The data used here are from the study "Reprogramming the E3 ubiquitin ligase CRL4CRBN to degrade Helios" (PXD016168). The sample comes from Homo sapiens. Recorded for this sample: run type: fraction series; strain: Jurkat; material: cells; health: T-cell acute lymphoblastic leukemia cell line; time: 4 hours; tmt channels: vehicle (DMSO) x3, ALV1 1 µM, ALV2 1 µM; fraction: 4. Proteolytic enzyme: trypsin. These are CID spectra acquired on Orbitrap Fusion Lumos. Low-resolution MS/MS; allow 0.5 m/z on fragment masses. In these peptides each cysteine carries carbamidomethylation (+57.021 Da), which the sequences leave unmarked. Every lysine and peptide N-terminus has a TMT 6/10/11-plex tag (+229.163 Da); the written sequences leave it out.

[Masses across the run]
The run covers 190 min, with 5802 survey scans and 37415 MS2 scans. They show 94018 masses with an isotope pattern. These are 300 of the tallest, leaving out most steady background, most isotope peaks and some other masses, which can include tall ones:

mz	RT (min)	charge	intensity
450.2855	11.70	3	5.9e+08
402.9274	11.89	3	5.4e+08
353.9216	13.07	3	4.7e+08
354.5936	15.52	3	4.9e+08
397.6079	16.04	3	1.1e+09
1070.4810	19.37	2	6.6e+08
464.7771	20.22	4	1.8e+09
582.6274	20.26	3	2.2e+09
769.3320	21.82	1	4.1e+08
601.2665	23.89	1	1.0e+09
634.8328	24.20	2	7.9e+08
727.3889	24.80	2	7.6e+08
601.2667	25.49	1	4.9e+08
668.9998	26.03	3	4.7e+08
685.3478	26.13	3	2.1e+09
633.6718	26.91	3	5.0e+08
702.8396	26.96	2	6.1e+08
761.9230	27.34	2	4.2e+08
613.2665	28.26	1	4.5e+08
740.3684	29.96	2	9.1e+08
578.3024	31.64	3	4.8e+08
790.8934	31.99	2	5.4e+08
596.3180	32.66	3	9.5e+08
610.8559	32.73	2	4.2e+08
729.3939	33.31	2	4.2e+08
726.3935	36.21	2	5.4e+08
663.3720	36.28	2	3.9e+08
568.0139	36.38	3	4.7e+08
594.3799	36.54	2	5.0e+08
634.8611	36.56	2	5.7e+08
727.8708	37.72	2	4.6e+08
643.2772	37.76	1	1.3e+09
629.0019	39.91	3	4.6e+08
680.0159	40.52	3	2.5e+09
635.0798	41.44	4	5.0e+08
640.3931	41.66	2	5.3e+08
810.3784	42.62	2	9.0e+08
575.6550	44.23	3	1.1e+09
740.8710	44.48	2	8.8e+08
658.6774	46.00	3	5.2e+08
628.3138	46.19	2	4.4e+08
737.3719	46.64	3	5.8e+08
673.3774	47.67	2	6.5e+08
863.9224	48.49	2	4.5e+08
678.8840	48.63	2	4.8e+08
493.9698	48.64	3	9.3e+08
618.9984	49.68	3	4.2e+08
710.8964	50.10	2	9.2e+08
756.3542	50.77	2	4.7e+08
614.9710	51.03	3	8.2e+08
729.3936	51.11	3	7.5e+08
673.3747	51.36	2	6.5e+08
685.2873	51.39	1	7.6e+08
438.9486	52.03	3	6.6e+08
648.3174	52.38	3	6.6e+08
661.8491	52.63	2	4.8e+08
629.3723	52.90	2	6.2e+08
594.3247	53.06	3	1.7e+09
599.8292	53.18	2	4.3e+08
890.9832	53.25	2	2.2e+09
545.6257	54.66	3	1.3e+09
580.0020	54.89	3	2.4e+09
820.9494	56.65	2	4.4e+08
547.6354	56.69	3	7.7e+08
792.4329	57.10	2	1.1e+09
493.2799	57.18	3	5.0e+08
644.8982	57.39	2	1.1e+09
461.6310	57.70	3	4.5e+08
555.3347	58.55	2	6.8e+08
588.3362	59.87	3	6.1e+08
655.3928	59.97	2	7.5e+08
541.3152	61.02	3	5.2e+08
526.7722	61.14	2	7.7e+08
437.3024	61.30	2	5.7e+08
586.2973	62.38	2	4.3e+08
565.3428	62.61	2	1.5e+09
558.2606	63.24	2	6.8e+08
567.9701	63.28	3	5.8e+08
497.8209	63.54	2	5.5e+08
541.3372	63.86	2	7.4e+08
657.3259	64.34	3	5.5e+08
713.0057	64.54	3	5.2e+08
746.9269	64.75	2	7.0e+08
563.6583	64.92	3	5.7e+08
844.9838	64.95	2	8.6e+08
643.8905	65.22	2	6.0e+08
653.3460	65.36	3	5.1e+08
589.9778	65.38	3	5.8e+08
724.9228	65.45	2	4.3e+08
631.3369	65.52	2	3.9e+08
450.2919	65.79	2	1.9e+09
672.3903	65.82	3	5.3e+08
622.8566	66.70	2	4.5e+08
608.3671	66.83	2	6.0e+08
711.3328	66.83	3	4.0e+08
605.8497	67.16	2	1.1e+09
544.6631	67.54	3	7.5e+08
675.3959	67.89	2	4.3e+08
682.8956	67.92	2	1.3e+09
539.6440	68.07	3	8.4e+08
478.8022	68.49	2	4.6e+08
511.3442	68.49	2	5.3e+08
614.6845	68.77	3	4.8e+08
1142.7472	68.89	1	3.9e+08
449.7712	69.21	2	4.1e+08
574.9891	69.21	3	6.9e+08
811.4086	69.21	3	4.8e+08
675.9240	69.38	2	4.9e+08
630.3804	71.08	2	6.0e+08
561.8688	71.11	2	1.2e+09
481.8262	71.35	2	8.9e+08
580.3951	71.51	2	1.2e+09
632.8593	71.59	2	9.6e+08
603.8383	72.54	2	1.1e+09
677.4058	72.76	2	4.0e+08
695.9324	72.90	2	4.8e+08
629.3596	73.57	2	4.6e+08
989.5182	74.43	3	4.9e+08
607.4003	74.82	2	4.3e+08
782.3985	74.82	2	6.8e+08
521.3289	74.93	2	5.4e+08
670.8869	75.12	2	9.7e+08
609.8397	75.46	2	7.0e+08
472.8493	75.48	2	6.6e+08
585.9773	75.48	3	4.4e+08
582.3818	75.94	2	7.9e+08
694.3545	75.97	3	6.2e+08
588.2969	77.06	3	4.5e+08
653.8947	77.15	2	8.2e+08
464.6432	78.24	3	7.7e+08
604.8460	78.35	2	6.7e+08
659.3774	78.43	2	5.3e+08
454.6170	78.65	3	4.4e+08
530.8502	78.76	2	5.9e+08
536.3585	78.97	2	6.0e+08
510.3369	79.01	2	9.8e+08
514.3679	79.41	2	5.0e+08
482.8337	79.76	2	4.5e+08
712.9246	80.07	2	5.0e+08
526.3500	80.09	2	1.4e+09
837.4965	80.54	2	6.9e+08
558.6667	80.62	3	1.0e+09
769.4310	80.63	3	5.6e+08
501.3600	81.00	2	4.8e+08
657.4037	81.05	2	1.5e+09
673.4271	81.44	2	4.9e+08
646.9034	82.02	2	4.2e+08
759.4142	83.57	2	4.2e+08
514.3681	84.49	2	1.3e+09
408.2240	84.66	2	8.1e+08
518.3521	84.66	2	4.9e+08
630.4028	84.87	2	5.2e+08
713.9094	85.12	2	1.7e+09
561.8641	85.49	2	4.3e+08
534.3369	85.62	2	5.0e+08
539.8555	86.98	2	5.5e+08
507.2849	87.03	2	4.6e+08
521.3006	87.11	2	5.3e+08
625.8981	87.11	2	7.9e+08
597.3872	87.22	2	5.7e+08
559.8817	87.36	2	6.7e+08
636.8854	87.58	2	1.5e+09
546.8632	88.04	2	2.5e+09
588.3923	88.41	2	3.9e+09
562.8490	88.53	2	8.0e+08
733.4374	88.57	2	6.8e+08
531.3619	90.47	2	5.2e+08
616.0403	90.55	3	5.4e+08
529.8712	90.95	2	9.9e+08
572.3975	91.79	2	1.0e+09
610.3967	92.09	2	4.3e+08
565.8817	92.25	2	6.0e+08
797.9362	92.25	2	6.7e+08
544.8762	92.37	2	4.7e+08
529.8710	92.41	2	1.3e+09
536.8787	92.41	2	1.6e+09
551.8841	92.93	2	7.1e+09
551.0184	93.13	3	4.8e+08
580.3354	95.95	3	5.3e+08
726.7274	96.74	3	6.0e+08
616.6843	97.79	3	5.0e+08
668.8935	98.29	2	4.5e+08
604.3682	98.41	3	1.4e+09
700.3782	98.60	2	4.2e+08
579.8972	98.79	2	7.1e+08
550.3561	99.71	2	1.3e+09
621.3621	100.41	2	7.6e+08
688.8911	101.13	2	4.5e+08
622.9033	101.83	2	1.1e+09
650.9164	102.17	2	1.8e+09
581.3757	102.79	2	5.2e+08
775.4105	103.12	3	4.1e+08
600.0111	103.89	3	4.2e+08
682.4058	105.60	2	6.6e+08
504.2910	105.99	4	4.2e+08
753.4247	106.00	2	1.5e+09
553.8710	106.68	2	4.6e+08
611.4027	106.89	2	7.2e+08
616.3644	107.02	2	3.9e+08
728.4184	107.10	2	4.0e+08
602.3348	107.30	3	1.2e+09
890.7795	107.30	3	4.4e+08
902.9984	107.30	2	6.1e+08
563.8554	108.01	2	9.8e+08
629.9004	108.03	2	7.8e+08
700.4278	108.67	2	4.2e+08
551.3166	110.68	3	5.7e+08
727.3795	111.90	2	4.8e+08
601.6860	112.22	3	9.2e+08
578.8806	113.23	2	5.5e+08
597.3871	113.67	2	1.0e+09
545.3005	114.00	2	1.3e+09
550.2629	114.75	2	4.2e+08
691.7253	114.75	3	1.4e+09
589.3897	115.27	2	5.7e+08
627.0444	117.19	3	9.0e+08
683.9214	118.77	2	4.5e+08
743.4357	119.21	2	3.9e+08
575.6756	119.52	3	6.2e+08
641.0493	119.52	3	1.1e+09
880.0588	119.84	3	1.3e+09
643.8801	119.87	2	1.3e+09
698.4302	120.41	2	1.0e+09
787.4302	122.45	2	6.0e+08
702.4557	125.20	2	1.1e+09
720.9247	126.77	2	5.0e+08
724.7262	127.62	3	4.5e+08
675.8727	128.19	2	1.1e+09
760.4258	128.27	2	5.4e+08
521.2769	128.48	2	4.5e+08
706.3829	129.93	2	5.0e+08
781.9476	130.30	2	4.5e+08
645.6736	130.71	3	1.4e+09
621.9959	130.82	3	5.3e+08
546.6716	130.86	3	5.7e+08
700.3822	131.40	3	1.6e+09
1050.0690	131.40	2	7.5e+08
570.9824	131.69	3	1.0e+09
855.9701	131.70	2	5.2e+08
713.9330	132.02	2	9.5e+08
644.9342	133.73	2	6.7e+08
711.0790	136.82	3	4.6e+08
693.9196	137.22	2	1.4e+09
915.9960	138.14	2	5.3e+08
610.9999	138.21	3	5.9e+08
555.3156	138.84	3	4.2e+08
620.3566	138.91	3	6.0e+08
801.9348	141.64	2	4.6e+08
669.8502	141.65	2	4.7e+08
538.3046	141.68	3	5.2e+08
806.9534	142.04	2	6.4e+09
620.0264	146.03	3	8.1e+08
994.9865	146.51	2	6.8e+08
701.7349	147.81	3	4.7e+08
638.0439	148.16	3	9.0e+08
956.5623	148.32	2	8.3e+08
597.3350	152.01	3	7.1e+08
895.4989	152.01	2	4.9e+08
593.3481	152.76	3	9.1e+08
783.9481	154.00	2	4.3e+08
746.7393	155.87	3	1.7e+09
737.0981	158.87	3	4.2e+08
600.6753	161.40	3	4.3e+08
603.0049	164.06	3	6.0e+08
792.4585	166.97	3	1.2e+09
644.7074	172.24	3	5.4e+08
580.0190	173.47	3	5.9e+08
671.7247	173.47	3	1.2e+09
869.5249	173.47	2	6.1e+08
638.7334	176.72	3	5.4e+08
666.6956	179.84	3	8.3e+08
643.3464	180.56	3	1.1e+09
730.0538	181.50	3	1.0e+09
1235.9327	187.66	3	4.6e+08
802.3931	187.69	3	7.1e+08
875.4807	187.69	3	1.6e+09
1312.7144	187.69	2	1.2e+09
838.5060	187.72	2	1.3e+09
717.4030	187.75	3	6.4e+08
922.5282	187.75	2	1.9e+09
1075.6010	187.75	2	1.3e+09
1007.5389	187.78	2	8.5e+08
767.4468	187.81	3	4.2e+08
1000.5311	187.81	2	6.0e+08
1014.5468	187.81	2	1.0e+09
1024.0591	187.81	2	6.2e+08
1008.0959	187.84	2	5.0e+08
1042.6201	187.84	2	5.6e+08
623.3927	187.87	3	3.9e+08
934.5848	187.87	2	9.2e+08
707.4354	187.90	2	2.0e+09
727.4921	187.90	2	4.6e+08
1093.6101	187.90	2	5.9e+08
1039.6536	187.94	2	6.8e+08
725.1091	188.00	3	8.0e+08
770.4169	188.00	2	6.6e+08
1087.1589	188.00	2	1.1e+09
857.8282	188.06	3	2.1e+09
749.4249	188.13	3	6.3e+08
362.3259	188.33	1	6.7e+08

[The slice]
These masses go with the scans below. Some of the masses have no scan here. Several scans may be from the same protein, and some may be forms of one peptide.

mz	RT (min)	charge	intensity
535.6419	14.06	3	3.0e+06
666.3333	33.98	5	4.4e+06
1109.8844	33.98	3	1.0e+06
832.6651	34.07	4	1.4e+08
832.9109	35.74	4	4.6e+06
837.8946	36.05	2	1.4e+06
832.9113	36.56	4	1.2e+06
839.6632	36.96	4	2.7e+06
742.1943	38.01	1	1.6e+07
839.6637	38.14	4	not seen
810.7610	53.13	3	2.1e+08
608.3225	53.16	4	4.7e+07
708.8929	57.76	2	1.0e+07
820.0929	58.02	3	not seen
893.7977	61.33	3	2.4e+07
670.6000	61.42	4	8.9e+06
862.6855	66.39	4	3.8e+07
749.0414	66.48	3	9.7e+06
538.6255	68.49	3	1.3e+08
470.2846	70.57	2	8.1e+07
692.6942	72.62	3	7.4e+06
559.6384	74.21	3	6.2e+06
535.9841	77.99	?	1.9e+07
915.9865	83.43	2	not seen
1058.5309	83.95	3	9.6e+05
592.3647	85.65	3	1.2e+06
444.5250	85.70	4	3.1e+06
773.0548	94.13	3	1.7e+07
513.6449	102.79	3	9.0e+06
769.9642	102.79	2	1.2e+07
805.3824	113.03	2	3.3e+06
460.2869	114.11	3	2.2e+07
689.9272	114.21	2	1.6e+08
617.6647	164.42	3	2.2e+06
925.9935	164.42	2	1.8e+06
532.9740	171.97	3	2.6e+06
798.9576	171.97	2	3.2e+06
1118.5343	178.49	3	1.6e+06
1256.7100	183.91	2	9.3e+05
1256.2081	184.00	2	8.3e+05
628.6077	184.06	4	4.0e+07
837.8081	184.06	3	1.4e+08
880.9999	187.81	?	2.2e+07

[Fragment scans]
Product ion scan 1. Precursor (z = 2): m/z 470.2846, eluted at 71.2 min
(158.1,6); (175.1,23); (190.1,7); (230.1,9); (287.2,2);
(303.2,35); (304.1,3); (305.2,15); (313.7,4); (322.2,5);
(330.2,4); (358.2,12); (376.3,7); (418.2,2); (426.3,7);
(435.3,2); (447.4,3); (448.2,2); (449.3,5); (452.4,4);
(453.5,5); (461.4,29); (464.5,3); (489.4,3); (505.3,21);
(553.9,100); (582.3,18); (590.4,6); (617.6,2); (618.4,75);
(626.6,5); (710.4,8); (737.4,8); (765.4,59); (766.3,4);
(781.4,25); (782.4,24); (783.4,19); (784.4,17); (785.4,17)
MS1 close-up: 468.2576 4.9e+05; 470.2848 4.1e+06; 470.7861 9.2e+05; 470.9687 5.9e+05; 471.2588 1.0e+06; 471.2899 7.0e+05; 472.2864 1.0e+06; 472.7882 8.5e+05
Marked peaks: nothing assigned
Candidate peptides: no confident match

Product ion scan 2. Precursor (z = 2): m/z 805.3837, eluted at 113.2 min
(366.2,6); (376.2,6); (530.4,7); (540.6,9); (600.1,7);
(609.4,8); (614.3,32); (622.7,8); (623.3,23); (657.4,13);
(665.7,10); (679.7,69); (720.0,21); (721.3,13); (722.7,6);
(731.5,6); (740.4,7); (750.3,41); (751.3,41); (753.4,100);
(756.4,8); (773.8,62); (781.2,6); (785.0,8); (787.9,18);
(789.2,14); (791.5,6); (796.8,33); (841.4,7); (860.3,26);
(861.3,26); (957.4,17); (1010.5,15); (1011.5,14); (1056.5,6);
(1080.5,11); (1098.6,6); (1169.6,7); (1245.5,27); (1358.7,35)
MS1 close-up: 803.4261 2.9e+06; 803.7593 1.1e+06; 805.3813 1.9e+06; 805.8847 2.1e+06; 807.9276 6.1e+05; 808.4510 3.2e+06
Marked peaks: 366.2 y(3), 530.4 b(2), 600.1 y(5), 609.4 y(10)++, 679.7 b(9)++, 750.3 b(4), 796.8 p-H2O++, 860.3 y(7), 1010.5 b(6), 1080.5 y(9)
Candidate peptides:
* YHGYPYSFLM[Oxidation]S | 99%
Source protein: Dolichyl-diphosphooligosaccharide--protein glycosyltransferase subunit MAGT1 (MAGT1, Q9H0U3)

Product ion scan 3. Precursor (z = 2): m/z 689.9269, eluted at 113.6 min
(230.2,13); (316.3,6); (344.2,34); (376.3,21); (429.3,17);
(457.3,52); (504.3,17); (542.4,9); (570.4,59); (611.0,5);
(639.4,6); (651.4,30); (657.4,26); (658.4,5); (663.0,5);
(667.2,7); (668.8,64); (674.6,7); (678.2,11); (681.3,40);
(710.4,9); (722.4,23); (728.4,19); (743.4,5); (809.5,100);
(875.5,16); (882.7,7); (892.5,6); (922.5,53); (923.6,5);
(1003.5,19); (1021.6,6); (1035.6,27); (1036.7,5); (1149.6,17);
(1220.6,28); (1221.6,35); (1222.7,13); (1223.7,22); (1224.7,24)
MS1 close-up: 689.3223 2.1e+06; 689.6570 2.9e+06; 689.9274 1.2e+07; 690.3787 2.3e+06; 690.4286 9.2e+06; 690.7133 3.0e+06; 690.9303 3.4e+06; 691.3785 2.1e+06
Marked peaks: 316.3 a(1), 344.2 b(1), 376.3 y(1), 429.3 a(2), 457.3 b(2), 504.3 y(2), 542.4 a(3), 570.4 b(3), 639.4 b(4)-H2O, 651.4 y(3), 657.4 b(4), 658.4 b(4) iso1, 681.3 p-H2O++, 710.4 b(5)-H2O, 722.4 y(4), 728.4 b(5), 809.5 y(5), 875.5 b(6), 922.5 y(6), 923.6 y(6) iso1, 1003.5 b(7), 1035.6 y(7), 1036.7 y(7) iso1
Candidate peptides:
* NLISAFQK | 99%
Source protein: SH2 domain-containing protein 1A (SH2D1A, O60880)

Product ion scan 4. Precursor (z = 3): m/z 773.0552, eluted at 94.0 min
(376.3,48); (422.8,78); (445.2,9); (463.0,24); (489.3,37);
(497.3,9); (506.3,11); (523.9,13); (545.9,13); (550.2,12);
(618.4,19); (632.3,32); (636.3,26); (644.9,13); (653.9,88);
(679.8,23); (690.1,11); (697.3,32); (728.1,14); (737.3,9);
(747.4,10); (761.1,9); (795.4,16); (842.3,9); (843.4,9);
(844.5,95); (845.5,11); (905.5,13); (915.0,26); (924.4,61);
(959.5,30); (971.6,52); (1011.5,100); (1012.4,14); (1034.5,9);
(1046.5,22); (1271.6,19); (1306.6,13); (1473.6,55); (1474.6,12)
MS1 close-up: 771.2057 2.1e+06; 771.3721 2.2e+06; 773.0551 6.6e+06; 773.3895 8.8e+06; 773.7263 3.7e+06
Marked peaks: 376.3 y(1), 422.8 y(5)++, 489.3 y(2), 506.3 b(7)++, 523.9 y(7)++, 545.9 b(8)-H2O++, 618.4 y(3), 632.3 b(4), 636.3 b(9)++, 644.9 y(9)-H2O++, 653.9 y(9)++, 679.8 b(10)++, 697.3 y(10)++, 737.3 b(11)++, 747.4 y(4), 795.4 b(5), 843.4 y(12)++, 844.5 y(5), 845.5 y(5) iso1, 915.0 b(14)++, 924.4 b(6), 959.5 y(6), 971.6 b(15)++, 1011.5 b(7), 1012.4 b(7) iso1, 1046.5 y(7), 1271.6 b(9), 1306.6 y(9), 1473.6 b(11), 1474.6 b(11) iso1
Candidate peptides:
* DTSVYESPYSDPEELK | 99%
Source protein: Tyrosine-protein kinase ZAP-70 (ZAP70, P43403)

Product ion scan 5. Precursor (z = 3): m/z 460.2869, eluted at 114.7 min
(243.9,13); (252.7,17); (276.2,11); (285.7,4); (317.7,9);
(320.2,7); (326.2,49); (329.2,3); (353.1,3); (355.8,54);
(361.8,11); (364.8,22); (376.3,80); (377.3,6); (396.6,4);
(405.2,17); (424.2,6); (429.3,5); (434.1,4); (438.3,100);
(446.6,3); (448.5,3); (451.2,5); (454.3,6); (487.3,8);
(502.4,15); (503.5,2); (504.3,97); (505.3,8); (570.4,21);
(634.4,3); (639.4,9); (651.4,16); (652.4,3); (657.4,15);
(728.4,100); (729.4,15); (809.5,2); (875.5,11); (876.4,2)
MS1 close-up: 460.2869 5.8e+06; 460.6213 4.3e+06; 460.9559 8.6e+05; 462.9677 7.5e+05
Same neutral mass as scan 3, in a different charge state. Shared peaks include that scan's b(3), b(4), b(5), b(6), y(1), y(2), y(3) and y(5).
Marked peaks: 252.7 y(2)++, 320.2 b(4)-H2O++, 326.2 y(3)++, 329.2 b(4)++, 355.8 b(5)-H2O++, 361.8 y(4)++, 364.8 b(5)++, 376.3 y(1), 377.3 y(1) iso1, 405.2 y(5)++, 438.3 b(6)++, 454.3 p-H2O+++, 487.3 y(2)-NH3, 502.4 b(7)++, 504.3 y(2), 505.3 y(2) iso1, 570.4 b(3), 634.4 y(3)-NH3, 639.4 b(4)-H2O, 651.4 y(3), 652.4 y(3) iso1, 657.4 b(4), 728.4 b(5), 729.4 b(5) iso1, 809.5 y(5), 875.5 b(6), 876.4 b(6) iso1
Candidate peptides:
* NLISAFQK | 99%
Source protein: SH2 domain-containing protein 1A (SH2D1A, O60880)

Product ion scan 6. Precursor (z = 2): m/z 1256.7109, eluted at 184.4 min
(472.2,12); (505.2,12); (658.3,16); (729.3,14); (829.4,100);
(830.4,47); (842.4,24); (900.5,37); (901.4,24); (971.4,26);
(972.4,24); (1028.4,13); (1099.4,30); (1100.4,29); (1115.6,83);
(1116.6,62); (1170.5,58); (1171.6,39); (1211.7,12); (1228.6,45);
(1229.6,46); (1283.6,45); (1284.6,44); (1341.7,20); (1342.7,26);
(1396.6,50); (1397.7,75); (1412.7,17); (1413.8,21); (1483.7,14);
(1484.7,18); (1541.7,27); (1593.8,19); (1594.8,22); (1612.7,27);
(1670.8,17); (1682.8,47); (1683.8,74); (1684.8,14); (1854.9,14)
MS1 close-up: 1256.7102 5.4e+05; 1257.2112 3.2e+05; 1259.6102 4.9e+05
Marked peaks: 472.2 b(2), 505.2 y(2), 658.3 b(4), 729.3 b(5), 829.4 y(5), 830.4 y(5) iso1, 842.4 b(6), 900.5 y(6), 901.4 y(6) iso1, 971.4 b(7), 1028.4 y(7), 1099.4 b(8), 1115.6 y(8), 1116.6 y(8) iso1, 1170.5 b(9), 1171.6 b(9) iso1, 1211.7 y(9)-NH3, 1228.6 y(9), 1283.6 b(10), 1284.6 b(10) iso1, 1341.7 y(10), 1396.6 b(11), 1412.7 y(11), 1483.7 b(12), 1593.8 b(13)-H2O, 1594.8 b(13)-NH3, 1682.8 b(14)
Candidate peptides:
* LEGEALEQAIISQAPQVEK isolated at M+1 | 90%
* LEGEALEQ[Deamidated]AIISQAPQVEK | 5%
Either deamidation, or the instrument picked a heavier isotope.
Source protein: Tyrosine-protein kinase ZAP-70 (ZAP70, P43403)

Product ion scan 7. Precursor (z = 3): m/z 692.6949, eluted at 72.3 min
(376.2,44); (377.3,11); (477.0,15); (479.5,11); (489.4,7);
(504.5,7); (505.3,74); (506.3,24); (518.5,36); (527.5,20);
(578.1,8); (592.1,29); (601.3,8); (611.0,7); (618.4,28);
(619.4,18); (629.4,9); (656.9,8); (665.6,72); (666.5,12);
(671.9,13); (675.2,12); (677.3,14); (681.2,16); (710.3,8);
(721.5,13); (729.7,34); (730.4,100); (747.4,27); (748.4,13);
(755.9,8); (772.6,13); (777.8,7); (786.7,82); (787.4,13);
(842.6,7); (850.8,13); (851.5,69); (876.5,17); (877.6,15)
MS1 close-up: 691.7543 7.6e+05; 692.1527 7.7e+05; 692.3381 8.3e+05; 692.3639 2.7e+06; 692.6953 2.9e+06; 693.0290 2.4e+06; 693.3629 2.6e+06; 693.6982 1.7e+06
Marked peaks: 376.2 y(1), 377.3 y(1) iso1, 477.0 b(6)++, 505.3 y(2), 506.3 y(2) iso1, 518.5 b(7)-H2O++, 527.5 b(7)++, 611.0 y(8)-H2O++, 618.4 y(3), 665.6 b(9)++, 710.3 b(4), 729.7 b(10)++, 747.4 y(4), 748.4 y(4) iso1, 786.7 b(11)++, 876.5 y(5)
Candidate peptides:
* EHDVQNTFEELEK | 99%
Source protein: 3-oxoacyl-[acyl-carrier-protein] reductase (CBR4, Q8N4T8)

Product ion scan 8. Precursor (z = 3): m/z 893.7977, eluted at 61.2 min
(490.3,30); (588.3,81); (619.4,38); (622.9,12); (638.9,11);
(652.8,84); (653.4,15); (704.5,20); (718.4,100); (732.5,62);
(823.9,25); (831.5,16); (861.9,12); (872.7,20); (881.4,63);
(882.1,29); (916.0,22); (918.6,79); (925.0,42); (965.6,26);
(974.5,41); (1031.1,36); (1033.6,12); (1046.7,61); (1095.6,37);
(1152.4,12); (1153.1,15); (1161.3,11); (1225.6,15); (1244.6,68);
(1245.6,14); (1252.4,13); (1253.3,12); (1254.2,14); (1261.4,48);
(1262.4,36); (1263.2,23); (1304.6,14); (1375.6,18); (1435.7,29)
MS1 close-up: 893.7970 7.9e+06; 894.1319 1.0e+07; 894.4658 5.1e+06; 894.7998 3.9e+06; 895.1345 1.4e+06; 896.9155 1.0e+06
Marked peaks: 490.3 y(2), 588.3 b(3), 619.4 y(3), 622.9 y(9)++, 652.8 b(7)++, 718.4 b(8)++, 732.5 y(4), 823.9 b(10)++, 831.5 y(5), 872.7 b(11)-H2O++, 881.4 b(11)++, 916.0 b(12)-H2O++, 918.6 y(6), 925.0 b(12)++, 965.6 b(13)-H2O++, 974.5 b(13)++, 1031.1 b(14)++, 1033.6 y(7), 1046.7 y(14)++ or b(5), 1095.6 b(15)++, 1152.4 b(16)++ or y(16)-H2O++, 1161.3 y(16)++, 1244.6 y(9), 1245.6 y(9) iso1, 1304.6 b(7), 1375.6 y(10), 1435.7 b(8)
Candidate peptides:
* ENDKTEEMPNDSVLENK | 99%
Source protein: Nuclear autoantigenic sperm protein (NASP, P49321)

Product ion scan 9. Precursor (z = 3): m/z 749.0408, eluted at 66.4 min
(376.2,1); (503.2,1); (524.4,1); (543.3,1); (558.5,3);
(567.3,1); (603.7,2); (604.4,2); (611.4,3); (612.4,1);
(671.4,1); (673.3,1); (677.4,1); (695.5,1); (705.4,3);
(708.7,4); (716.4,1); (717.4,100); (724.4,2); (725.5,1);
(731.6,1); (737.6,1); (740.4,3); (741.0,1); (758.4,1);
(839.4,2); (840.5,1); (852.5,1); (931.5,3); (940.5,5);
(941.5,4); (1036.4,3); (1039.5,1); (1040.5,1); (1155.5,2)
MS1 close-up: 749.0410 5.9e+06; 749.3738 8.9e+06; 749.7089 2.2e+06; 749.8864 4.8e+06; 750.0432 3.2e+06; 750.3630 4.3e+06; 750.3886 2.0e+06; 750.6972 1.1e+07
Marked peaks: 611.4 y(5), 612.4 y(5) iso1, 740.4 b(6)-H2O, 940.5 y(8), 941.5 y(8) iso1, 1036.4 b(18)++
Candidate peptides:
* PTDGASSSNCVTDISHLVR | 90%
Source protein: Nuclear autoantigenic sperm protein (NASP, P49321)

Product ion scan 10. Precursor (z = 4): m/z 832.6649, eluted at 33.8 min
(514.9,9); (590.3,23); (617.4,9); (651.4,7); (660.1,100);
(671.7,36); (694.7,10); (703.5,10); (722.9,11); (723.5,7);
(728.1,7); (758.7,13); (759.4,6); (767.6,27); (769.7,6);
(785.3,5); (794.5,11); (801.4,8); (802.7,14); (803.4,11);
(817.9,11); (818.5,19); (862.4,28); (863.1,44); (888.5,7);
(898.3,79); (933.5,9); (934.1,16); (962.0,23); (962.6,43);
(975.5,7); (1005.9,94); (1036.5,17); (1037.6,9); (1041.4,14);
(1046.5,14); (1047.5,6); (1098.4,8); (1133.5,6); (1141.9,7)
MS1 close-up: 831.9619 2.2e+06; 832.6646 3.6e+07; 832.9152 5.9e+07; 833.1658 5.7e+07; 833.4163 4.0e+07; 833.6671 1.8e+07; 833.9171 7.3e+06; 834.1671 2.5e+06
Marked peaks: 590.3 b(3), 660.1 b(11)++, 671.7 y(12)++, 694.7 y(21)+++, 703.5 b(12)++, 728.1 y(13)++, 767.6 b(14)++, 785.3 y(24)+++, 801.4 b(5), 802.7 b(15)++, 862.4 y(16)++, 888.5 b(6), 898.3 y(17)++, 933.5 y(18)++, 962.0 y(19)++, 975.5 b(7), 1005.9 y(20)++, 1036.5 y(9), 1037.6 y(9) iso1, 1041.4 y(21)++, 1046.5 b(8), 1047.5 b(8) iso1, 1098.4 y(22)++, 1133.5 b(9), 1141.9 y(23)++
Candidate peptides:
* EACPNSSASNASGAAAPTLPAHPSTLTHPQR | 99%
Source protein: Tyrosine-protein kinase ZAP-70 (ZAP70, P43403)

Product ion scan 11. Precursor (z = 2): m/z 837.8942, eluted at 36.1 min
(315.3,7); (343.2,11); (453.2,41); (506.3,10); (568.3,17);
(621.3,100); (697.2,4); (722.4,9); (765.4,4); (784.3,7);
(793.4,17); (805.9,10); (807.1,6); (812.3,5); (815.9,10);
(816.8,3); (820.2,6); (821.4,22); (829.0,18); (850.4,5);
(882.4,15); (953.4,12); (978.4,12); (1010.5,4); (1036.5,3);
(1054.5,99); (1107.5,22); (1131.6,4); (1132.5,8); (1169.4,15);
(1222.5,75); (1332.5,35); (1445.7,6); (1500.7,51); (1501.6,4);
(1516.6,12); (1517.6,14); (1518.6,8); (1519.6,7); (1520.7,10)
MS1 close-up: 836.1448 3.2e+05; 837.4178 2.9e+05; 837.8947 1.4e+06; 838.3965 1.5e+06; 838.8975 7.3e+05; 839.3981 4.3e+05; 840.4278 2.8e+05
Marked peaks: 315.3 a(1), 343.2 b(1), 453.2 y(3), 506.3 b(2), 568.3 y(4), 621.3 b(3), 697.2 y(5), 722.4 b(4), 765.4 a(5), 793.4 b(5), 829.0 p-H2O++, 850.4 b(6), 882.4 y(7), 953.4 y(8), 978.4 b(7), 1036.5 y(9)-H2O, 1054.5 y(9), 1107.5 b(8), 1169.4 y(10), 1222.5 b(9), 1332.5 y(11), 1500.7 b(11), 1501.6 b(11) iso1
Candidate peptides:
* LYDTAGQEDYDR | 99%
Source protein: Rho-related GTP-binding protein RhoQ (RHOQ, P17081) (or a close relative)

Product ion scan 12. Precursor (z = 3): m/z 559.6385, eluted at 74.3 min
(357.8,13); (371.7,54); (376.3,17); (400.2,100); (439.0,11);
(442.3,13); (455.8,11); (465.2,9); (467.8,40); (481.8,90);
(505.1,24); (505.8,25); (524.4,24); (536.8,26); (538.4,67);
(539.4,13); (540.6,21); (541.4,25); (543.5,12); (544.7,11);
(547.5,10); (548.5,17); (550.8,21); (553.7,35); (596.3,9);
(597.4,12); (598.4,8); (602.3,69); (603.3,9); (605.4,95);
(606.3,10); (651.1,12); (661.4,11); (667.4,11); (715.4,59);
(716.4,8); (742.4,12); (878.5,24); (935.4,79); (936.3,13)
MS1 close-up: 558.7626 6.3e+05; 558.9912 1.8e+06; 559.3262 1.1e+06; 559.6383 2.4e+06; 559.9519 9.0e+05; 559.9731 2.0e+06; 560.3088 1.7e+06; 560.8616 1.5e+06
Marked peaks: 371.7 b(4)++, 400.2 b(5)++, 442.3 b(2), 481.8 b(6)++, 536.8 y(8)++, 538.4 b(7)++, 553.7 p-H2O+++, 602.3 y(4), 603.3 y(4) iso1, 605.4 b(3), 606.3 b(3) iso1, 661.4 b(9)-H2O++, 715.4 y(5), 716.4 y(5) iso1, 742.4 b(4), 878.5 y(6), 935.4 y(7), 936.3 y(7) iso1
Candidate peptides:
* VLYHGYIYTYR | 99%
Source protein: SH2 domain-containing protein 1A (SH2D1A, O60880)

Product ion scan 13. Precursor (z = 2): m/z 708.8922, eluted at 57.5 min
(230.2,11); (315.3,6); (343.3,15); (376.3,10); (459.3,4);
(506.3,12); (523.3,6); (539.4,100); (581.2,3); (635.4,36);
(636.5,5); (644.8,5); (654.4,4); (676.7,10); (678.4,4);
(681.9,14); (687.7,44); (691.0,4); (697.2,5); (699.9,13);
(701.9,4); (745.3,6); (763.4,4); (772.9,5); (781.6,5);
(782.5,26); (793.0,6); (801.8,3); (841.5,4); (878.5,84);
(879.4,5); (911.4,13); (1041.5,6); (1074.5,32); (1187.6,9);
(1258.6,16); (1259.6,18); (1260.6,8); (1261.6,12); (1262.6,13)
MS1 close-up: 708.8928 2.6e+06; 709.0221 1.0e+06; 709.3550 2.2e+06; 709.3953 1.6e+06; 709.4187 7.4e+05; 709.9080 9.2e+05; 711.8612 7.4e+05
Marked peaks: 315.3 a(1), 343.3 b(1), 376.3 y(1), 506.3 b(2), 539.4 y(2), 635.4 b(3), 654.4 y(3), 678.4 a(4), 699.9 p-H2O++, 745.3 b(5)-H2O, 763.4 b(5), 782.5 y(5), 878.5 b(6), 879.4 b(6) iso1, 911.4 y(6), 1041.5 b(7), 1074.5 y(7)
Candidate peptides:
* LYEAGDYK | 99%
Source protein: Calcineurin-binding protein cabin-1 (CABIN1, Q9Y6J0)

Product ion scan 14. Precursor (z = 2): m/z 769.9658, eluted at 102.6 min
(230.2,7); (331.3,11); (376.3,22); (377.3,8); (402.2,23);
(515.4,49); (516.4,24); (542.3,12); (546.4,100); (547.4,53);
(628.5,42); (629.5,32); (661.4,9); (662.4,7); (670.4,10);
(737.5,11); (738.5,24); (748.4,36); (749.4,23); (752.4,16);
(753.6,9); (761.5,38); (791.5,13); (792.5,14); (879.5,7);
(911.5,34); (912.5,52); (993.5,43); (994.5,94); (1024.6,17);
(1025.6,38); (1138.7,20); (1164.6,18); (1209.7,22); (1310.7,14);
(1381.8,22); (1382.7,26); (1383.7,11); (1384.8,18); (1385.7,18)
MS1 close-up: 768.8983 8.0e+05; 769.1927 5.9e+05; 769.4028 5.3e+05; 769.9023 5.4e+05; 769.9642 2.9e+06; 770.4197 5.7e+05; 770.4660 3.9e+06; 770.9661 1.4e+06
Marked peaks: 331.3 b(1), 376.3 y(1), 377.3 y(1) iso1, 402.2 b(2), 515.4 b(3), 546.4 y(3), 628.5 b(4), 661.4 y(4), 748.4 y(5), 791.5 b(5), 911.5 y(6), 993.5 b(7), 1024.6 y(7)
Candidate peptides:
* TALIYSDGLK | 99%
Source protein: Kinetochore-associated protein 1 (KNTC1, P50748)

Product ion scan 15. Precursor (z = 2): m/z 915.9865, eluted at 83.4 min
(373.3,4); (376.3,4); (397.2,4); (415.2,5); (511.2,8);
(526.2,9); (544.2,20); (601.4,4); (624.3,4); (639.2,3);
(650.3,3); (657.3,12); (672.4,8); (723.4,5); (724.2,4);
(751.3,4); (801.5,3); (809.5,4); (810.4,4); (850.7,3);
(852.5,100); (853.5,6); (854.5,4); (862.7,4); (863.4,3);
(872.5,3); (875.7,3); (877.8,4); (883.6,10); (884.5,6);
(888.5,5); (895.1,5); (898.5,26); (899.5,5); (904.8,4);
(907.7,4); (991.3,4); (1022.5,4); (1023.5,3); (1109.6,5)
Marked peaks: nothing assigned
Candidate peptides: not identified

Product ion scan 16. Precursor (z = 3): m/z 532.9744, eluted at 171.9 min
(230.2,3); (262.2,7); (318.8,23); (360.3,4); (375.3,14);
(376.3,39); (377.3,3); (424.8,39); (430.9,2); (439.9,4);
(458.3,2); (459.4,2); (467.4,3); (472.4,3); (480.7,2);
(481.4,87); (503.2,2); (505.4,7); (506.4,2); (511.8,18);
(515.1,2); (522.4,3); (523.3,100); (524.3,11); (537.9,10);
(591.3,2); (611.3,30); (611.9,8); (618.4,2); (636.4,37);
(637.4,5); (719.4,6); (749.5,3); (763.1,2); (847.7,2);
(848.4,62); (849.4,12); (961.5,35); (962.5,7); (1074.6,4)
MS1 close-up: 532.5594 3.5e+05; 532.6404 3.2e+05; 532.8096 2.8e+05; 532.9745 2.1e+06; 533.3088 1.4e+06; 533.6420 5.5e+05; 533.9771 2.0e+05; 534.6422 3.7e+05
Marked peaks: 262.2 y(2)++, 318.8 y(3)++, 360.3 b(4)++, 375.3 y(4)++, 376.3 y(1), 377.3 y(1) iso1, 424.8 b(5)++, 439.9 y(5)++, 472.4 b(6)-H2O++, 481.4 b(6)++, 505.4 y(2)-H2O, 506.4 y(2)-H2O iso1, 523.3 y(2), 524.3 y(2) iso1, 537.9 b(7)++, 591.3 b(3), 611.3 b(8)++, 618.4 y(3)-H2O, 636.4 y(3), 637.4 y(3) iso1, 719.4 b(4), 749.5 y(4), 848.4 b(5), 849.4 b(5) iso1, 961.5 b(6), 962.5 b(6) iso1, 1074.6 b(7)
Candidate peptides:
* VDFQELLM[Oxidation]K | 99%
Source protein: Calcineurin-binding protein cabin-1 (CABIN1, Q9Y6J0)

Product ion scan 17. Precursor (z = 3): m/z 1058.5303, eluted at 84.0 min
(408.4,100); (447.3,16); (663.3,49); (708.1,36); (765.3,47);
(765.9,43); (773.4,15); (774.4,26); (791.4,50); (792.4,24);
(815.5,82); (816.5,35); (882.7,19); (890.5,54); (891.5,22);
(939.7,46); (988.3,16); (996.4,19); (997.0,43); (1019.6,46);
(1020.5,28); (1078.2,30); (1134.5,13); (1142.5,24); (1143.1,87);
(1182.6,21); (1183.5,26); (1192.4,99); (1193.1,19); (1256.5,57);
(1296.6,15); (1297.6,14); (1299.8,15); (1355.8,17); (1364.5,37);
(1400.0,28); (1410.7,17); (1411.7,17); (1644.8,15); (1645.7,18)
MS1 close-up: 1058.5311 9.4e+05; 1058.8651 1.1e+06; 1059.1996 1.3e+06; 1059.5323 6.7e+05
Marked peaks: 408.4 b(3)++, 447.3 y(2), 663.3 y(4), 708.1 b(8)++, 765.3 b(9)++, 773.4 y(5)-H2O, 774.4 y(5)-NH3, 791.4 y(5), 792.4 y(5) iso1, 815.5 b(3), 816.5 b(3) iso1, 882.7 b(11)++, 890.5 y(6), 891.5 y(6) iso1, 939.7 b(12)++, 996.4 b(13)++, 1019.6 y(7), 1020.5 y(7) iso1, 1078.2 b(14)++, 1142.5 b(15)++, 1182.6 y(8), 1183.5 b(16)-NH3++ or b(16)-H2O++, 1192.4 b(16)++, 1256.5 b(17)++, 1296.6 y(9), 1297.6 y(9) iso1, 1299.8 b(18)++ or b(7), 1364.5 b(19)++, 1400.0 b(20)++, 1410.7 y(10), 1411.7 y(10) iso1, 1644.8 y(12), 1645.7 y(12) iso1
Candidate peptides:
* KLDPEEEDDSFNNYEVQSEAK | 99%
Source protein: Calcineurin-binding protein cabin-1 (CABIN1, Q9Y6J0)

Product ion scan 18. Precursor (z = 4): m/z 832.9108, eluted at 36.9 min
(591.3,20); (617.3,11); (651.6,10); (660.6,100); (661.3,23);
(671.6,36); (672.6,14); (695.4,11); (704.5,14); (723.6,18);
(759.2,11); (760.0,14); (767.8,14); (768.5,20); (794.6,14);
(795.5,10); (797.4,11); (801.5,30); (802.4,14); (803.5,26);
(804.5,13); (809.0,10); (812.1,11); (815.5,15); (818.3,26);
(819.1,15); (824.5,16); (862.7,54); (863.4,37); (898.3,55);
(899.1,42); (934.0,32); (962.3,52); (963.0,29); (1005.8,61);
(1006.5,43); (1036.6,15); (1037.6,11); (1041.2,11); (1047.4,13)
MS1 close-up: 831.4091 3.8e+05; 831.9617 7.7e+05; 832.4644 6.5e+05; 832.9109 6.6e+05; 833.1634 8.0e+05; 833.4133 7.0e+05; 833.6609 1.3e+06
Against scan 10, the neutral mass is about 0.98 Da heavier. The peaks in common include that scan's y(9), y(12)++, y(16)++, y(17)++, y(19)++, y(20)++ and y(21)++.
Marked peaks: 671.6 y(12)++, 803.5 b(15)++, 862.7 y(16)++, 898.3 y(17)++, 962.3 y(19)++, 1005.8 y(20)++, 1036.6 y(9), 1037.6 y(9) iso1, 1041.2 y(21)++, 1047.4 b(8)
Candidate peptides:
* EACPN[Deamidated]SSASNASGAAAPTLPAHPSTLTHPQR | 60%
* EACPNSSASN[Deamidated]ASGAAAPTLPAHPSTLTHPQR | 5%
The peaks do not settle the modification site.
Source protein: Tyrosine-protein kinase ZAP-70 (ZAP70, P43403), if the peptide is right

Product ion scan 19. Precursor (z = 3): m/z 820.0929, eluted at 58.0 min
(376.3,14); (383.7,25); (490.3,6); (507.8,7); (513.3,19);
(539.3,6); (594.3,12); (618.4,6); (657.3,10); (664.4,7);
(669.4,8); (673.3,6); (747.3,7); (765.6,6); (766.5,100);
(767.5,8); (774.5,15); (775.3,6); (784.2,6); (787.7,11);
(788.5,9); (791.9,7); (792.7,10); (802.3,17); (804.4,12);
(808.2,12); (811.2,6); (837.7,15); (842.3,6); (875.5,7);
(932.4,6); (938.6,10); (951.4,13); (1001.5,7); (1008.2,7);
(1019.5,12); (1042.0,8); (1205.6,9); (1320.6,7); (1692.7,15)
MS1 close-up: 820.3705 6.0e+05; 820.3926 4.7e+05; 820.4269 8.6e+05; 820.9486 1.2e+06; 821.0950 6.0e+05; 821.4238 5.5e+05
Marked peaks: nothing assigned
Candidate peptides: none found

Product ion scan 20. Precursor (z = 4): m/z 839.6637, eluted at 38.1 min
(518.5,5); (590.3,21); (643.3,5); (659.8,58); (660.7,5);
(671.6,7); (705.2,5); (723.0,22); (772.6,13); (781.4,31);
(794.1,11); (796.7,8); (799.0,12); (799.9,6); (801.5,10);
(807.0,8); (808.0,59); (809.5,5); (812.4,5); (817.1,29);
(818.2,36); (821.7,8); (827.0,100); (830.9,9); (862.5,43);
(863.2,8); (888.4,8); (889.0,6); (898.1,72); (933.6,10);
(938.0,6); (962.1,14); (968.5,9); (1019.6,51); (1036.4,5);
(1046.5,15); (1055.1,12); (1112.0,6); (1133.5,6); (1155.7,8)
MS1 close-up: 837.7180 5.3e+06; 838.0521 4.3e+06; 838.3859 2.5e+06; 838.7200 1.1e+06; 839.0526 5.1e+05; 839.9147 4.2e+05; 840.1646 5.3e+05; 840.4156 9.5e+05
Against scan 10, the neutral mass is about 28.00 Da heavier. Recurring here: scan 10's b(9), b(11)++, y(9), y(12)++, y(16)++, y(17)++, y(18)++ and y(19)++. Moved by the same mass, divided by the ion's charge: that scan's b(14)++ to 781.4, b(15)++ to 817.1, y(20)++ to 1019.6, y(21)++ to 1055.1, y(22)++ to 1112.0.
Marked peaks: 590.3 b(3), 659.8 b(11)++, 671.6 y(12)++, 781.4 b(14)++, 801.5 b(5), 808.0 b(15)-H2O++, 817.1 b(15)++, 827.0 y(15)++, 862.5 y(16)++, 888.4 b(6), 889.0 y(17)-H2O++, 898.1 y(17)++, 933.6 y(18)++, 962.1 y(19)++, 1019.6 y(20)++, 1036.4 y(9), 1046.5 b(8), 1055.1 y(21)++, 1112.0 y(22)++, 1133.5 b(9)
Candidate peptides:
* EACPNSSASNAS[Formyl]GAAAPTLPAHPSTLTHPQR | 85%
Source protein: Tyrosine-protein kinase ZAP-70 (ZAP70, P43403)

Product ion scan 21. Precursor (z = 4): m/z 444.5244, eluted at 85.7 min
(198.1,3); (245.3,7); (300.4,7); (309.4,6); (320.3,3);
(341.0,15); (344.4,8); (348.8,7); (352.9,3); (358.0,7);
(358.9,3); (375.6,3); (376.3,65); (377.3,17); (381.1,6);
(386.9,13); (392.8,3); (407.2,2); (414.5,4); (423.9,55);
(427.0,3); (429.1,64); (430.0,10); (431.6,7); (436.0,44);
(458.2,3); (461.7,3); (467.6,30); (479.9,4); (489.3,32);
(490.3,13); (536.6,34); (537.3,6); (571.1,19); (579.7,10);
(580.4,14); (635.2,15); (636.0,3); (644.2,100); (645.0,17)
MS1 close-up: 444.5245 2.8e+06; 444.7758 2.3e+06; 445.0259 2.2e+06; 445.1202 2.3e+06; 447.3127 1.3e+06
Marked peaks: 376.3 y(1), 377.3 y(1) iso1, 386.9 b(8)+++, 467.6 b(10)+++, 479.9 b(6)++, 489.3 y(2), 490.3 y(2) iso1, 536.6 b(7)++, 571.1 b(8)-H2O++ or y(8)-H2O++, 579.7 b(8)++ or y(8)++, 644.2 b(9)++
Candidate peptides:
* HIHLMPLSQIK | 90%
Source protein: Protein ECT2 (ECT2, Q9H8V3)

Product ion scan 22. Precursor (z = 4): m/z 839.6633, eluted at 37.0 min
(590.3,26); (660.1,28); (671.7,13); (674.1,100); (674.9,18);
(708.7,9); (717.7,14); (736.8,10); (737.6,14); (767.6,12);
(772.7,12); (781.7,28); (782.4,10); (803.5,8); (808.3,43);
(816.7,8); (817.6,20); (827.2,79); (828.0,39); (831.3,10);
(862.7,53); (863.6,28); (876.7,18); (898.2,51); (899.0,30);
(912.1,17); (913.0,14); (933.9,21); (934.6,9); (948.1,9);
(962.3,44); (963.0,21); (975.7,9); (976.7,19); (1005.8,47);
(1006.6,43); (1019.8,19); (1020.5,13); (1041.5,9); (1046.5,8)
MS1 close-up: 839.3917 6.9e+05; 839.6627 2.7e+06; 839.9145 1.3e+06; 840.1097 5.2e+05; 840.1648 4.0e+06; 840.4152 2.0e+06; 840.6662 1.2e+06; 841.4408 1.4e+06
Marked peaks: 590.3 b(3), 827.2 y(15)++, 862.7 y(16)++, 898.2 y(17)++, 933.9 y(18)++, 962.3 y(19)++, 1005.8 y(20)++, 1046.5 b(8)
Candidate peptides:
* EACPNSSAS[Formyl]NASGAAAPTLPAHPSTLTHPQR | 15%
* EACPNSSASNAS[Formyl]GAAAPTLPAHPSTLTHPQR | 5%
* EACPNS[Formyl]SASNASGAAAPTLPAHPSTLTHPQR | 5%
* EACPNSS[Formyl]ASNASGAAAPTLPAHPSTLTHPQR | 5%
The peaks do not settle the modification site.
Source protein: Tyrosine-protein kinase ZAP-70 (ZAP70, P43403), if the peptide is right

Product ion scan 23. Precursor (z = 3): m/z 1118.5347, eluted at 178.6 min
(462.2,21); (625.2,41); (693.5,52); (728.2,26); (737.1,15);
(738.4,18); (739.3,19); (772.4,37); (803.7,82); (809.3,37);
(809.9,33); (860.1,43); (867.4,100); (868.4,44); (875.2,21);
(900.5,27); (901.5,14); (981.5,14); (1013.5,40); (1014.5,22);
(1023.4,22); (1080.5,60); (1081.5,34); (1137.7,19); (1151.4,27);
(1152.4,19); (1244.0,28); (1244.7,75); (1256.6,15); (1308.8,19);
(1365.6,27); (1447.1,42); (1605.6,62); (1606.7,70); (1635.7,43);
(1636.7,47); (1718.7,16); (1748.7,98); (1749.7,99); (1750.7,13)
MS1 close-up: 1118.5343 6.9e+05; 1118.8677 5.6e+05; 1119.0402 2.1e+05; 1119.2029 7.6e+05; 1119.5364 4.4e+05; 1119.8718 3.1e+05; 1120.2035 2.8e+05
Marked peaks: 462.2 y(4), 625.2 y(5), 693.5 b(10)++, 737.1 b(11)++, 738.4 y(6), 772.4 b(5), 803.7 y(15)++, 860.1 y(16)++, 867.4 y(7), 868.4 y(7) iso1, 875.2 b(13)++, 900.5 b(6), 901.5 b(6) iso1, 1013.5 b(7), 1014.5 b(7) iso1, 1023.4 y(9), 1080.5 y(10), 1081.5 y(10) iso1, 1137.7 b(18)++, 1151.4 y(11), 1152.4 y(11) iso1, 1244.0 b(21)++, 1256.6 b(9), 1308.8 b(22)++, 1365.6 b(23)++, 1447.1 b(24)++, 1605.6 y(15), 1606.7 y(15) iso1, 1635.7 b(12), 1636.7 b(12) iso1, 1718.7 y(16), 1748.7 b(13), 1749.7 b(13) iso1
Candidate peptides:
* NDVDVQIDQESYLPEDIAGGVEIYN[Deamidated]GDR | 80%
Source protein: V-type proton ATPase subunit E 1 (ATP6V1E1, P36543), if the peptide is right

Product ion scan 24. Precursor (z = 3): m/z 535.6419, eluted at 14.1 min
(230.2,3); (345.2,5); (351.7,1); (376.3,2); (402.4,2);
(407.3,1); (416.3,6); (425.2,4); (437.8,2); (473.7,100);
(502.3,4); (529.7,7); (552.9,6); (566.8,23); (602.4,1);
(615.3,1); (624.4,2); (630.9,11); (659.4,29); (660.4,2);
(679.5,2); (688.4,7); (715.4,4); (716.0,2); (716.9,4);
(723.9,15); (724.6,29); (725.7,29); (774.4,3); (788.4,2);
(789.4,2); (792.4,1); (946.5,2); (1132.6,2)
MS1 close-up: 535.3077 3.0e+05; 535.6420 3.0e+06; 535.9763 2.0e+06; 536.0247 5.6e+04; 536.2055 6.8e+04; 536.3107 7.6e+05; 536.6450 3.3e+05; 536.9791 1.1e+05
Marked peaks: 345.2 b(1), 376.3 y(1), 416.3 b(3)++, 473.7 b(4)++, 502.3 b(5)++, 529.7 p-H2O+++, 566.8 b(6)++, 602.4 y(3), 630.9 y(7)++, 659.4 y(4), 660.4 y(4) iso1, 774.4 y(5), 946.5 b(4), 1132.6 b(6)
Candidate peptides:
* DKEDGEPK | 99%
Source protein: Coiled-coil domain-containing protein 12 (CCDC12, Q8WUD4)

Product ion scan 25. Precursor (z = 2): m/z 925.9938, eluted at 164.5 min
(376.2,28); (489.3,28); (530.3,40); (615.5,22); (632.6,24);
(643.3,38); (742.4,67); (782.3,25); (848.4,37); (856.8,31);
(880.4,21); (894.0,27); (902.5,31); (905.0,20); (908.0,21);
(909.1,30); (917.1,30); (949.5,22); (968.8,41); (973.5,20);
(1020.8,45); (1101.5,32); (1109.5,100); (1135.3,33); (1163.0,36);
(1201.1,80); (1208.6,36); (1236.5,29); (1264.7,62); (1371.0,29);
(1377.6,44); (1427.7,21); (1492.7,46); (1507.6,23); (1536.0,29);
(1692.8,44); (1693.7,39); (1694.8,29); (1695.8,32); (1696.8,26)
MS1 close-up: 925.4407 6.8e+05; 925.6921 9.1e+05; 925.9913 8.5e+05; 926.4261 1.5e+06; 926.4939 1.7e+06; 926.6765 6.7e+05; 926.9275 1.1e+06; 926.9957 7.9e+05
Marked peaks: 530.3 b(3), 643.3 b(4), 742.4 b(5), 902.5 b(6), 917.1 p-H2O++, 949.5 y(7), 973.5 b(7), 1101.5 b(8), 1109.5 y(8), 1208.6 y(9), 1264.7 b(9), 1377.6 b(10), 1492.7 y(12)
Candidate peptides:
* EGNLVCAQYLWLR | 99%
Source protein: Kinetochore-associated protein 1 (KNTC1, P50748)

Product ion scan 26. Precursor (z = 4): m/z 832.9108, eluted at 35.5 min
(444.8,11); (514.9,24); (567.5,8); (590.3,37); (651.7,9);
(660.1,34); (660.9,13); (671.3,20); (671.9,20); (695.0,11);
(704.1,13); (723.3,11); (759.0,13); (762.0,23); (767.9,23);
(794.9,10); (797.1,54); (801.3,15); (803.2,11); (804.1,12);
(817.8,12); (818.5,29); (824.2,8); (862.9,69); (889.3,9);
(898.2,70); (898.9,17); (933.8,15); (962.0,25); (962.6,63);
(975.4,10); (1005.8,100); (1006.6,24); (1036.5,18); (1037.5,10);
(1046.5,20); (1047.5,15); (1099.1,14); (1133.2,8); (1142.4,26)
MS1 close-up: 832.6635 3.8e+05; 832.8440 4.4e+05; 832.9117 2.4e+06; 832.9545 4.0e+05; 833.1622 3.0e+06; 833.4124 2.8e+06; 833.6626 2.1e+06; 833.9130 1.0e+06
Compared with scan 10, this peptide measures about 0.98 Da heavier. Recurring here: that scan's b(7), b(8), y(9), y(16)++, y(17)++, y(18)++, y(19)++ and y(20)++.
Marked peaks: 590.3 b(3), 762.0 y(23)+++, 801.3 b(5), 803.2 b(15)++, 862.9 y(16)++, 898.2 y(17)++, 933.8 y(18)++, 962.0 y(19)++, 975.4 b(7), 1005.8 y(20)++, 1036.5 y(9), 1037.5 y(9) iso1, 1046.5 b(8), 1047.5 b(8) iso1, 1133.2 y(23)-H2O++ or b(9), 1142.4 y(23)++
Candidate peptides:
* EACPNSSASN[Deamidated]ASGAAAPTLPAHPSTLTHPQR | 55%
* EACPN[Deamidated]SSASNASGAAAPTLPAHPSTLTHPQR | 10%
The peaks do not settle the modification site.
Source protein: Tyrosine-protein kinase ZAP-70 (ZAP70, P43403), if the peptide is right

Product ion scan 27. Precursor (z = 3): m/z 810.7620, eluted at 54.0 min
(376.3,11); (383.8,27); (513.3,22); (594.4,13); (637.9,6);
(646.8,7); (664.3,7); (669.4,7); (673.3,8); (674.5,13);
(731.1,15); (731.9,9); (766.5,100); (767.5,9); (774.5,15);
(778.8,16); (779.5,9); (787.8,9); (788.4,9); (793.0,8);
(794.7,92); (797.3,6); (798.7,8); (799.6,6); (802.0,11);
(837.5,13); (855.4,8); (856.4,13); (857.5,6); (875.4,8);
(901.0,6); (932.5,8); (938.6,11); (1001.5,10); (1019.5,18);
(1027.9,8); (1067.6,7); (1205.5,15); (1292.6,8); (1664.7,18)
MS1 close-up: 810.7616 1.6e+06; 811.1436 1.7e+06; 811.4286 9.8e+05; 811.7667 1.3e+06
Marked peaks: 376.3 y(1), 383.8 y(5)++, 513.3 y(2), 594.4 y(3)-H2O or b(9)-H2O++, 637.9 b(10)-H2O++, 646.8 b(10)++, 669.4 y(4), 673.3 b(11)-H2O++, 766.5 y(5), 767.5 y(5) iso1, 774.5 b(5), 778.8 y(13)++, 788.4 b(13)-H2O++, 797.3 b(13)++, 837.5 y(6), 875.4 b(6), 901.0 b(16)-H2O++, 932.5 b(7), 938.6 y(7), 1001.5 b(8)-H2O, 1019.5 b(8), 1027.9 b(18)++, 1067.6 y(8), 1205.5 b(9), 1292.6 b(10), 1664.7 b(14)
Candidate peptides:
* VSQTETGSWSAETAPGVHK | 99%
Source protein: SH2 domain-containing protein 1A (SH2D1A, O60880)

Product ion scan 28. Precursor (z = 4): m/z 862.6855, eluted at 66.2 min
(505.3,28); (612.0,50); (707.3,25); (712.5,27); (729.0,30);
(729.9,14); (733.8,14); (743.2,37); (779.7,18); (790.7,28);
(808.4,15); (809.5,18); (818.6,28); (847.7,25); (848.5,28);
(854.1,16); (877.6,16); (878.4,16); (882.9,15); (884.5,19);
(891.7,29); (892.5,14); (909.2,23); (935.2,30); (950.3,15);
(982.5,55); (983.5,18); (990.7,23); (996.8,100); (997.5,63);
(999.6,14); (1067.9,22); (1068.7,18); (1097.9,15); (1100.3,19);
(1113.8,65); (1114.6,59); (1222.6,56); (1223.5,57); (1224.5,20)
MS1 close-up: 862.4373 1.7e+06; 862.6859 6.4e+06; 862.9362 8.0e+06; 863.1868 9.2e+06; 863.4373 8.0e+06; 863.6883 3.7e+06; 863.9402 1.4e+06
Marked peaks: 505.3 y(2), 612.0 y(9)++, 707.3 y(4), 729.0 y(11)++, 790.7 b(12)++, 808.4 y(5), 877.6 y(14)++, 884.5 b(6), 891.7 b(14)++, 935.2 y(15)++, 996.8 b(16)++, 1067.9 y(17)++, 1113.8 b(18)++, 1222.6 y(9)
Candidate peptides:
* IEEPSVVETTHQDSPLPHPESTTSDEK | 99%
Source protein: Cyclic AMP-dependent transcription factor ATF-2 (ATF2, P15336)

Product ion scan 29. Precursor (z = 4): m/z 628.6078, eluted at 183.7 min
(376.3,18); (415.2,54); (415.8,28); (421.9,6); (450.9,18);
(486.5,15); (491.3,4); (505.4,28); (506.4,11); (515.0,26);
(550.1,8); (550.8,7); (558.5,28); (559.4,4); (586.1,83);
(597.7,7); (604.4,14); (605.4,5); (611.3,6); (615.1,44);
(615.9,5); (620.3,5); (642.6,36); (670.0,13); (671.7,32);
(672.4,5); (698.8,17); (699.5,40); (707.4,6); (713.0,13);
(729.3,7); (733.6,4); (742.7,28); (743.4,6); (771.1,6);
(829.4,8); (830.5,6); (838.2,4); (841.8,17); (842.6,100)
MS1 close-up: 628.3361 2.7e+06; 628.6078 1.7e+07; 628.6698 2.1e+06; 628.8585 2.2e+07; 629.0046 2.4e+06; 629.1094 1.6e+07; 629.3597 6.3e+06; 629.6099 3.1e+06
Marked peaks: 376.3 y(1), 415.2 y(5)++, 450.9 y(6)++, 486.5 b(7)++, 505.4 y(2), 506.4 y(2) iso1, 515.0 y(7)++, 558.5 y(8)++, 586.1 b(9)++, 604.4 y(3), 605.4 y(3) iso1, 615.1 y(9)++, 642.6 b(10)++, 671.7 y(10)++, 729.3 b(5), 742.7 b(12)++, 771.1 y(12)++, 829.4 y(5), 841.8 b(14)++
Candidate peptides:
* LEGEALEQAIISQAPQVEK | 99%
Source protein: Tyrosine-protein kinase ZAP-70 (ZAP70, P43403)

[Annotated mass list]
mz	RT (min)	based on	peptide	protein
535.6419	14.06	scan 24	DKEDGEPK	CCDC12
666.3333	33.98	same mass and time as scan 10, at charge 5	EACPNSSASNASGAAAPTLPAHPSTLTHPQR	ZAP70
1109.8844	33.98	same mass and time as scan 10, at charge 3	EACPNSSASNASGAAAPTLPAHPSTLTHPQR	ZAP70
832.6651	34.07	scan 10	EACPNSSASNASGAAAPTLPAHPSTLTHPQR	ZAP70
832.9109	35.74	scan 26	EACPNSSASN[Deamidated]ASGAAAPTLPAHPSTLTHPQR (uncertain)	ZAP70, if the peptide is right
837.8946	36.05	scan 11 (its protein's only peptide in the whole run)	LYDTAGQEDYDR	RHOQ (or a close relative) (rests on one peptide)
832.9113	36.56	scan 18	EACPN[Deamidated]SSASNASGAAAPTLPAHPSTLTHPQR (uncertain)	ZAP70, if the peptide is right
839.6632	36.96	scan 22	EACPNSSAS[Formyl]NASGAAAPTLPAHPSTLTHPQR (only a guess)	ZAP70, if the peptide is right
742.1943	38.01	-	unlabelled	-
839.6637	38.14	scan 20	EACPNSSASNAS[Formyl]GAAAPTLPAHPSTLTHPQR	ZAP70
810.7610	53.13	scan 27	VSQTETGSWSAETAPGVHK	SH2D1A
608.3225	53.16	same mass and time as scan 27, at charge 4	VSQTETGSWSAETAPGVHK	SH2D1A
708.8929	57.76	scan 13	LYEAGDYK	CABIN1
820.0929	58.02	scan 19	unlabelled	-
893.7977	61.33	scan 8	ENDKTEEMPNDSVLENK	NASP
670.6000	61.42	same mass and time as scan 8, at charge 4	ENDKTEEMPNDSVLENK	NASP
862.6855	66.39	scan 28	IEEPSVVETTHQDSPLPHPESTTSDEK	ATF2
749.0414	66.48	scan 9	PTDGASSSNCVTDISHLVR	NASP
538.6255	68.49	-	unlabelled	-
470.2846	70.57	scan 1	unlabelled	-
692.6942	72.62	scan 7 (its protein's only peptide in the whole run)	EHDVQNTFEELEK	CBR4 (rests on one peptide)
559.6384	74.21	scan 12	VLYHGYIYTYR	SH2D1A
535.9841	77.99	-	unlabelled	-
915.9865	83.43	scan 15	unlabelled	-
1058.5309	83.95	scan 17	KLDPEEEDDSFNNYEVQSEAK	CABIN1
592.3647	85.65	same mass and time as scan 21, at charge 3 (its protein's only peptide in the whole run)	HIHLMPLSQIK	ECT2 (rests on one peptide)
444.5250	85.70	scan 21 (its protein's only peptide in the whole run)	HIHLMPLSQIK	ECT2 (rests on one peptide)
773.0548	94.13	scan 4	DTSVYESPYSDPEELK	ZAP70
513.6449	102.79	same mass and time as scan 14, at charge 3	TALIYSDGLK	KNTC1
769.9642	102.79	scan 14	TALIYSDGLK	KNTC1
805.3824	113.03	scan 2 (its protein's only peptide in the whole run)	YHGYPYSFLM[Oxidation]S	MAGT1 (rests on one peptide)
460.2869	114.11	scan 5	NLISAFQK	SH2D1A
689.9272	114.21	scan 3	NLISAFQK	SH2D1A
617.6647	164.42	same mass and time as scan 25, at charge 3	EGNLVCAQYLWLR	KNTC1
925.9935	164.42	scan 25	EGNLVCAQYLWLR	KNTC1
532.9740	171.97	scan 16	VDFQELLM[Oxidation]K	CABIN1
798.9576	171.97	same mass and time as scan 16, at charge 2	VDFQELLM[Oxidation]K	CABIN1
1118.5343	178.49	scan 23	NDVDVQIDQESYLPEDIAGGVEIYN[Deamidated]GDR (uncertain)	ATP6V1E1, if the peptide is right
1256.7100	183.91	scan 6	LEGEALEQAIISQAPQVEK isolated at M+1	ZAP70
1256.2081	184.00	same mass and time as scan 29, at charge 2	LEGEALEQAIISQAPQVEK	ZAP70
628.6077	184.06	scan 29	LEGEALEQAIISQAPQVEK	ZAP70
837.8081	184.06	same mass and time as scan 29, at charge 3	LEGEALEQAIISQAPQVEK	ZAP70
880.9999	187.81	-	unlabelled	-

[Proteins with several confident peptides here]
- Scans 3, 5, 12 and 27: 3 peptides of SH2 domain-containing protein 1A (SH2D1A, O60880). These scans cover residues 45-74 and 82-89 of its 128 residues.
- Scans 4, 6, 10, 20 and 29: 3 peptides of Tyrosine-protein kinase ZAP-70 (ZAP70, P43403). These scans cover residues 133-151, 252-282 and 311-326 of its 619 residues. Scans 18, 22 and 26 may belong here too.
- Scans 8 and 9: 2 peptides of Nuclear autoantigenic sperm protein (NASP, P49321). These scans cover residues 486-502 and 699-717 of its 788 residues.
- Scans 13, 16 and 17: 3 peptides of Calcineurin-binding protein cabin-1 (CABIN1, Q9Y6J0). These scans cover residues 408-416, 424-444 and 699-706 of its 2220 residues.
- Scans 14 and 25: 2 peptides of Kinetochore-associated protein 1 (KNTC1, P50748). These scans cover residues 504-513 and 558-570 of its 2209 residues.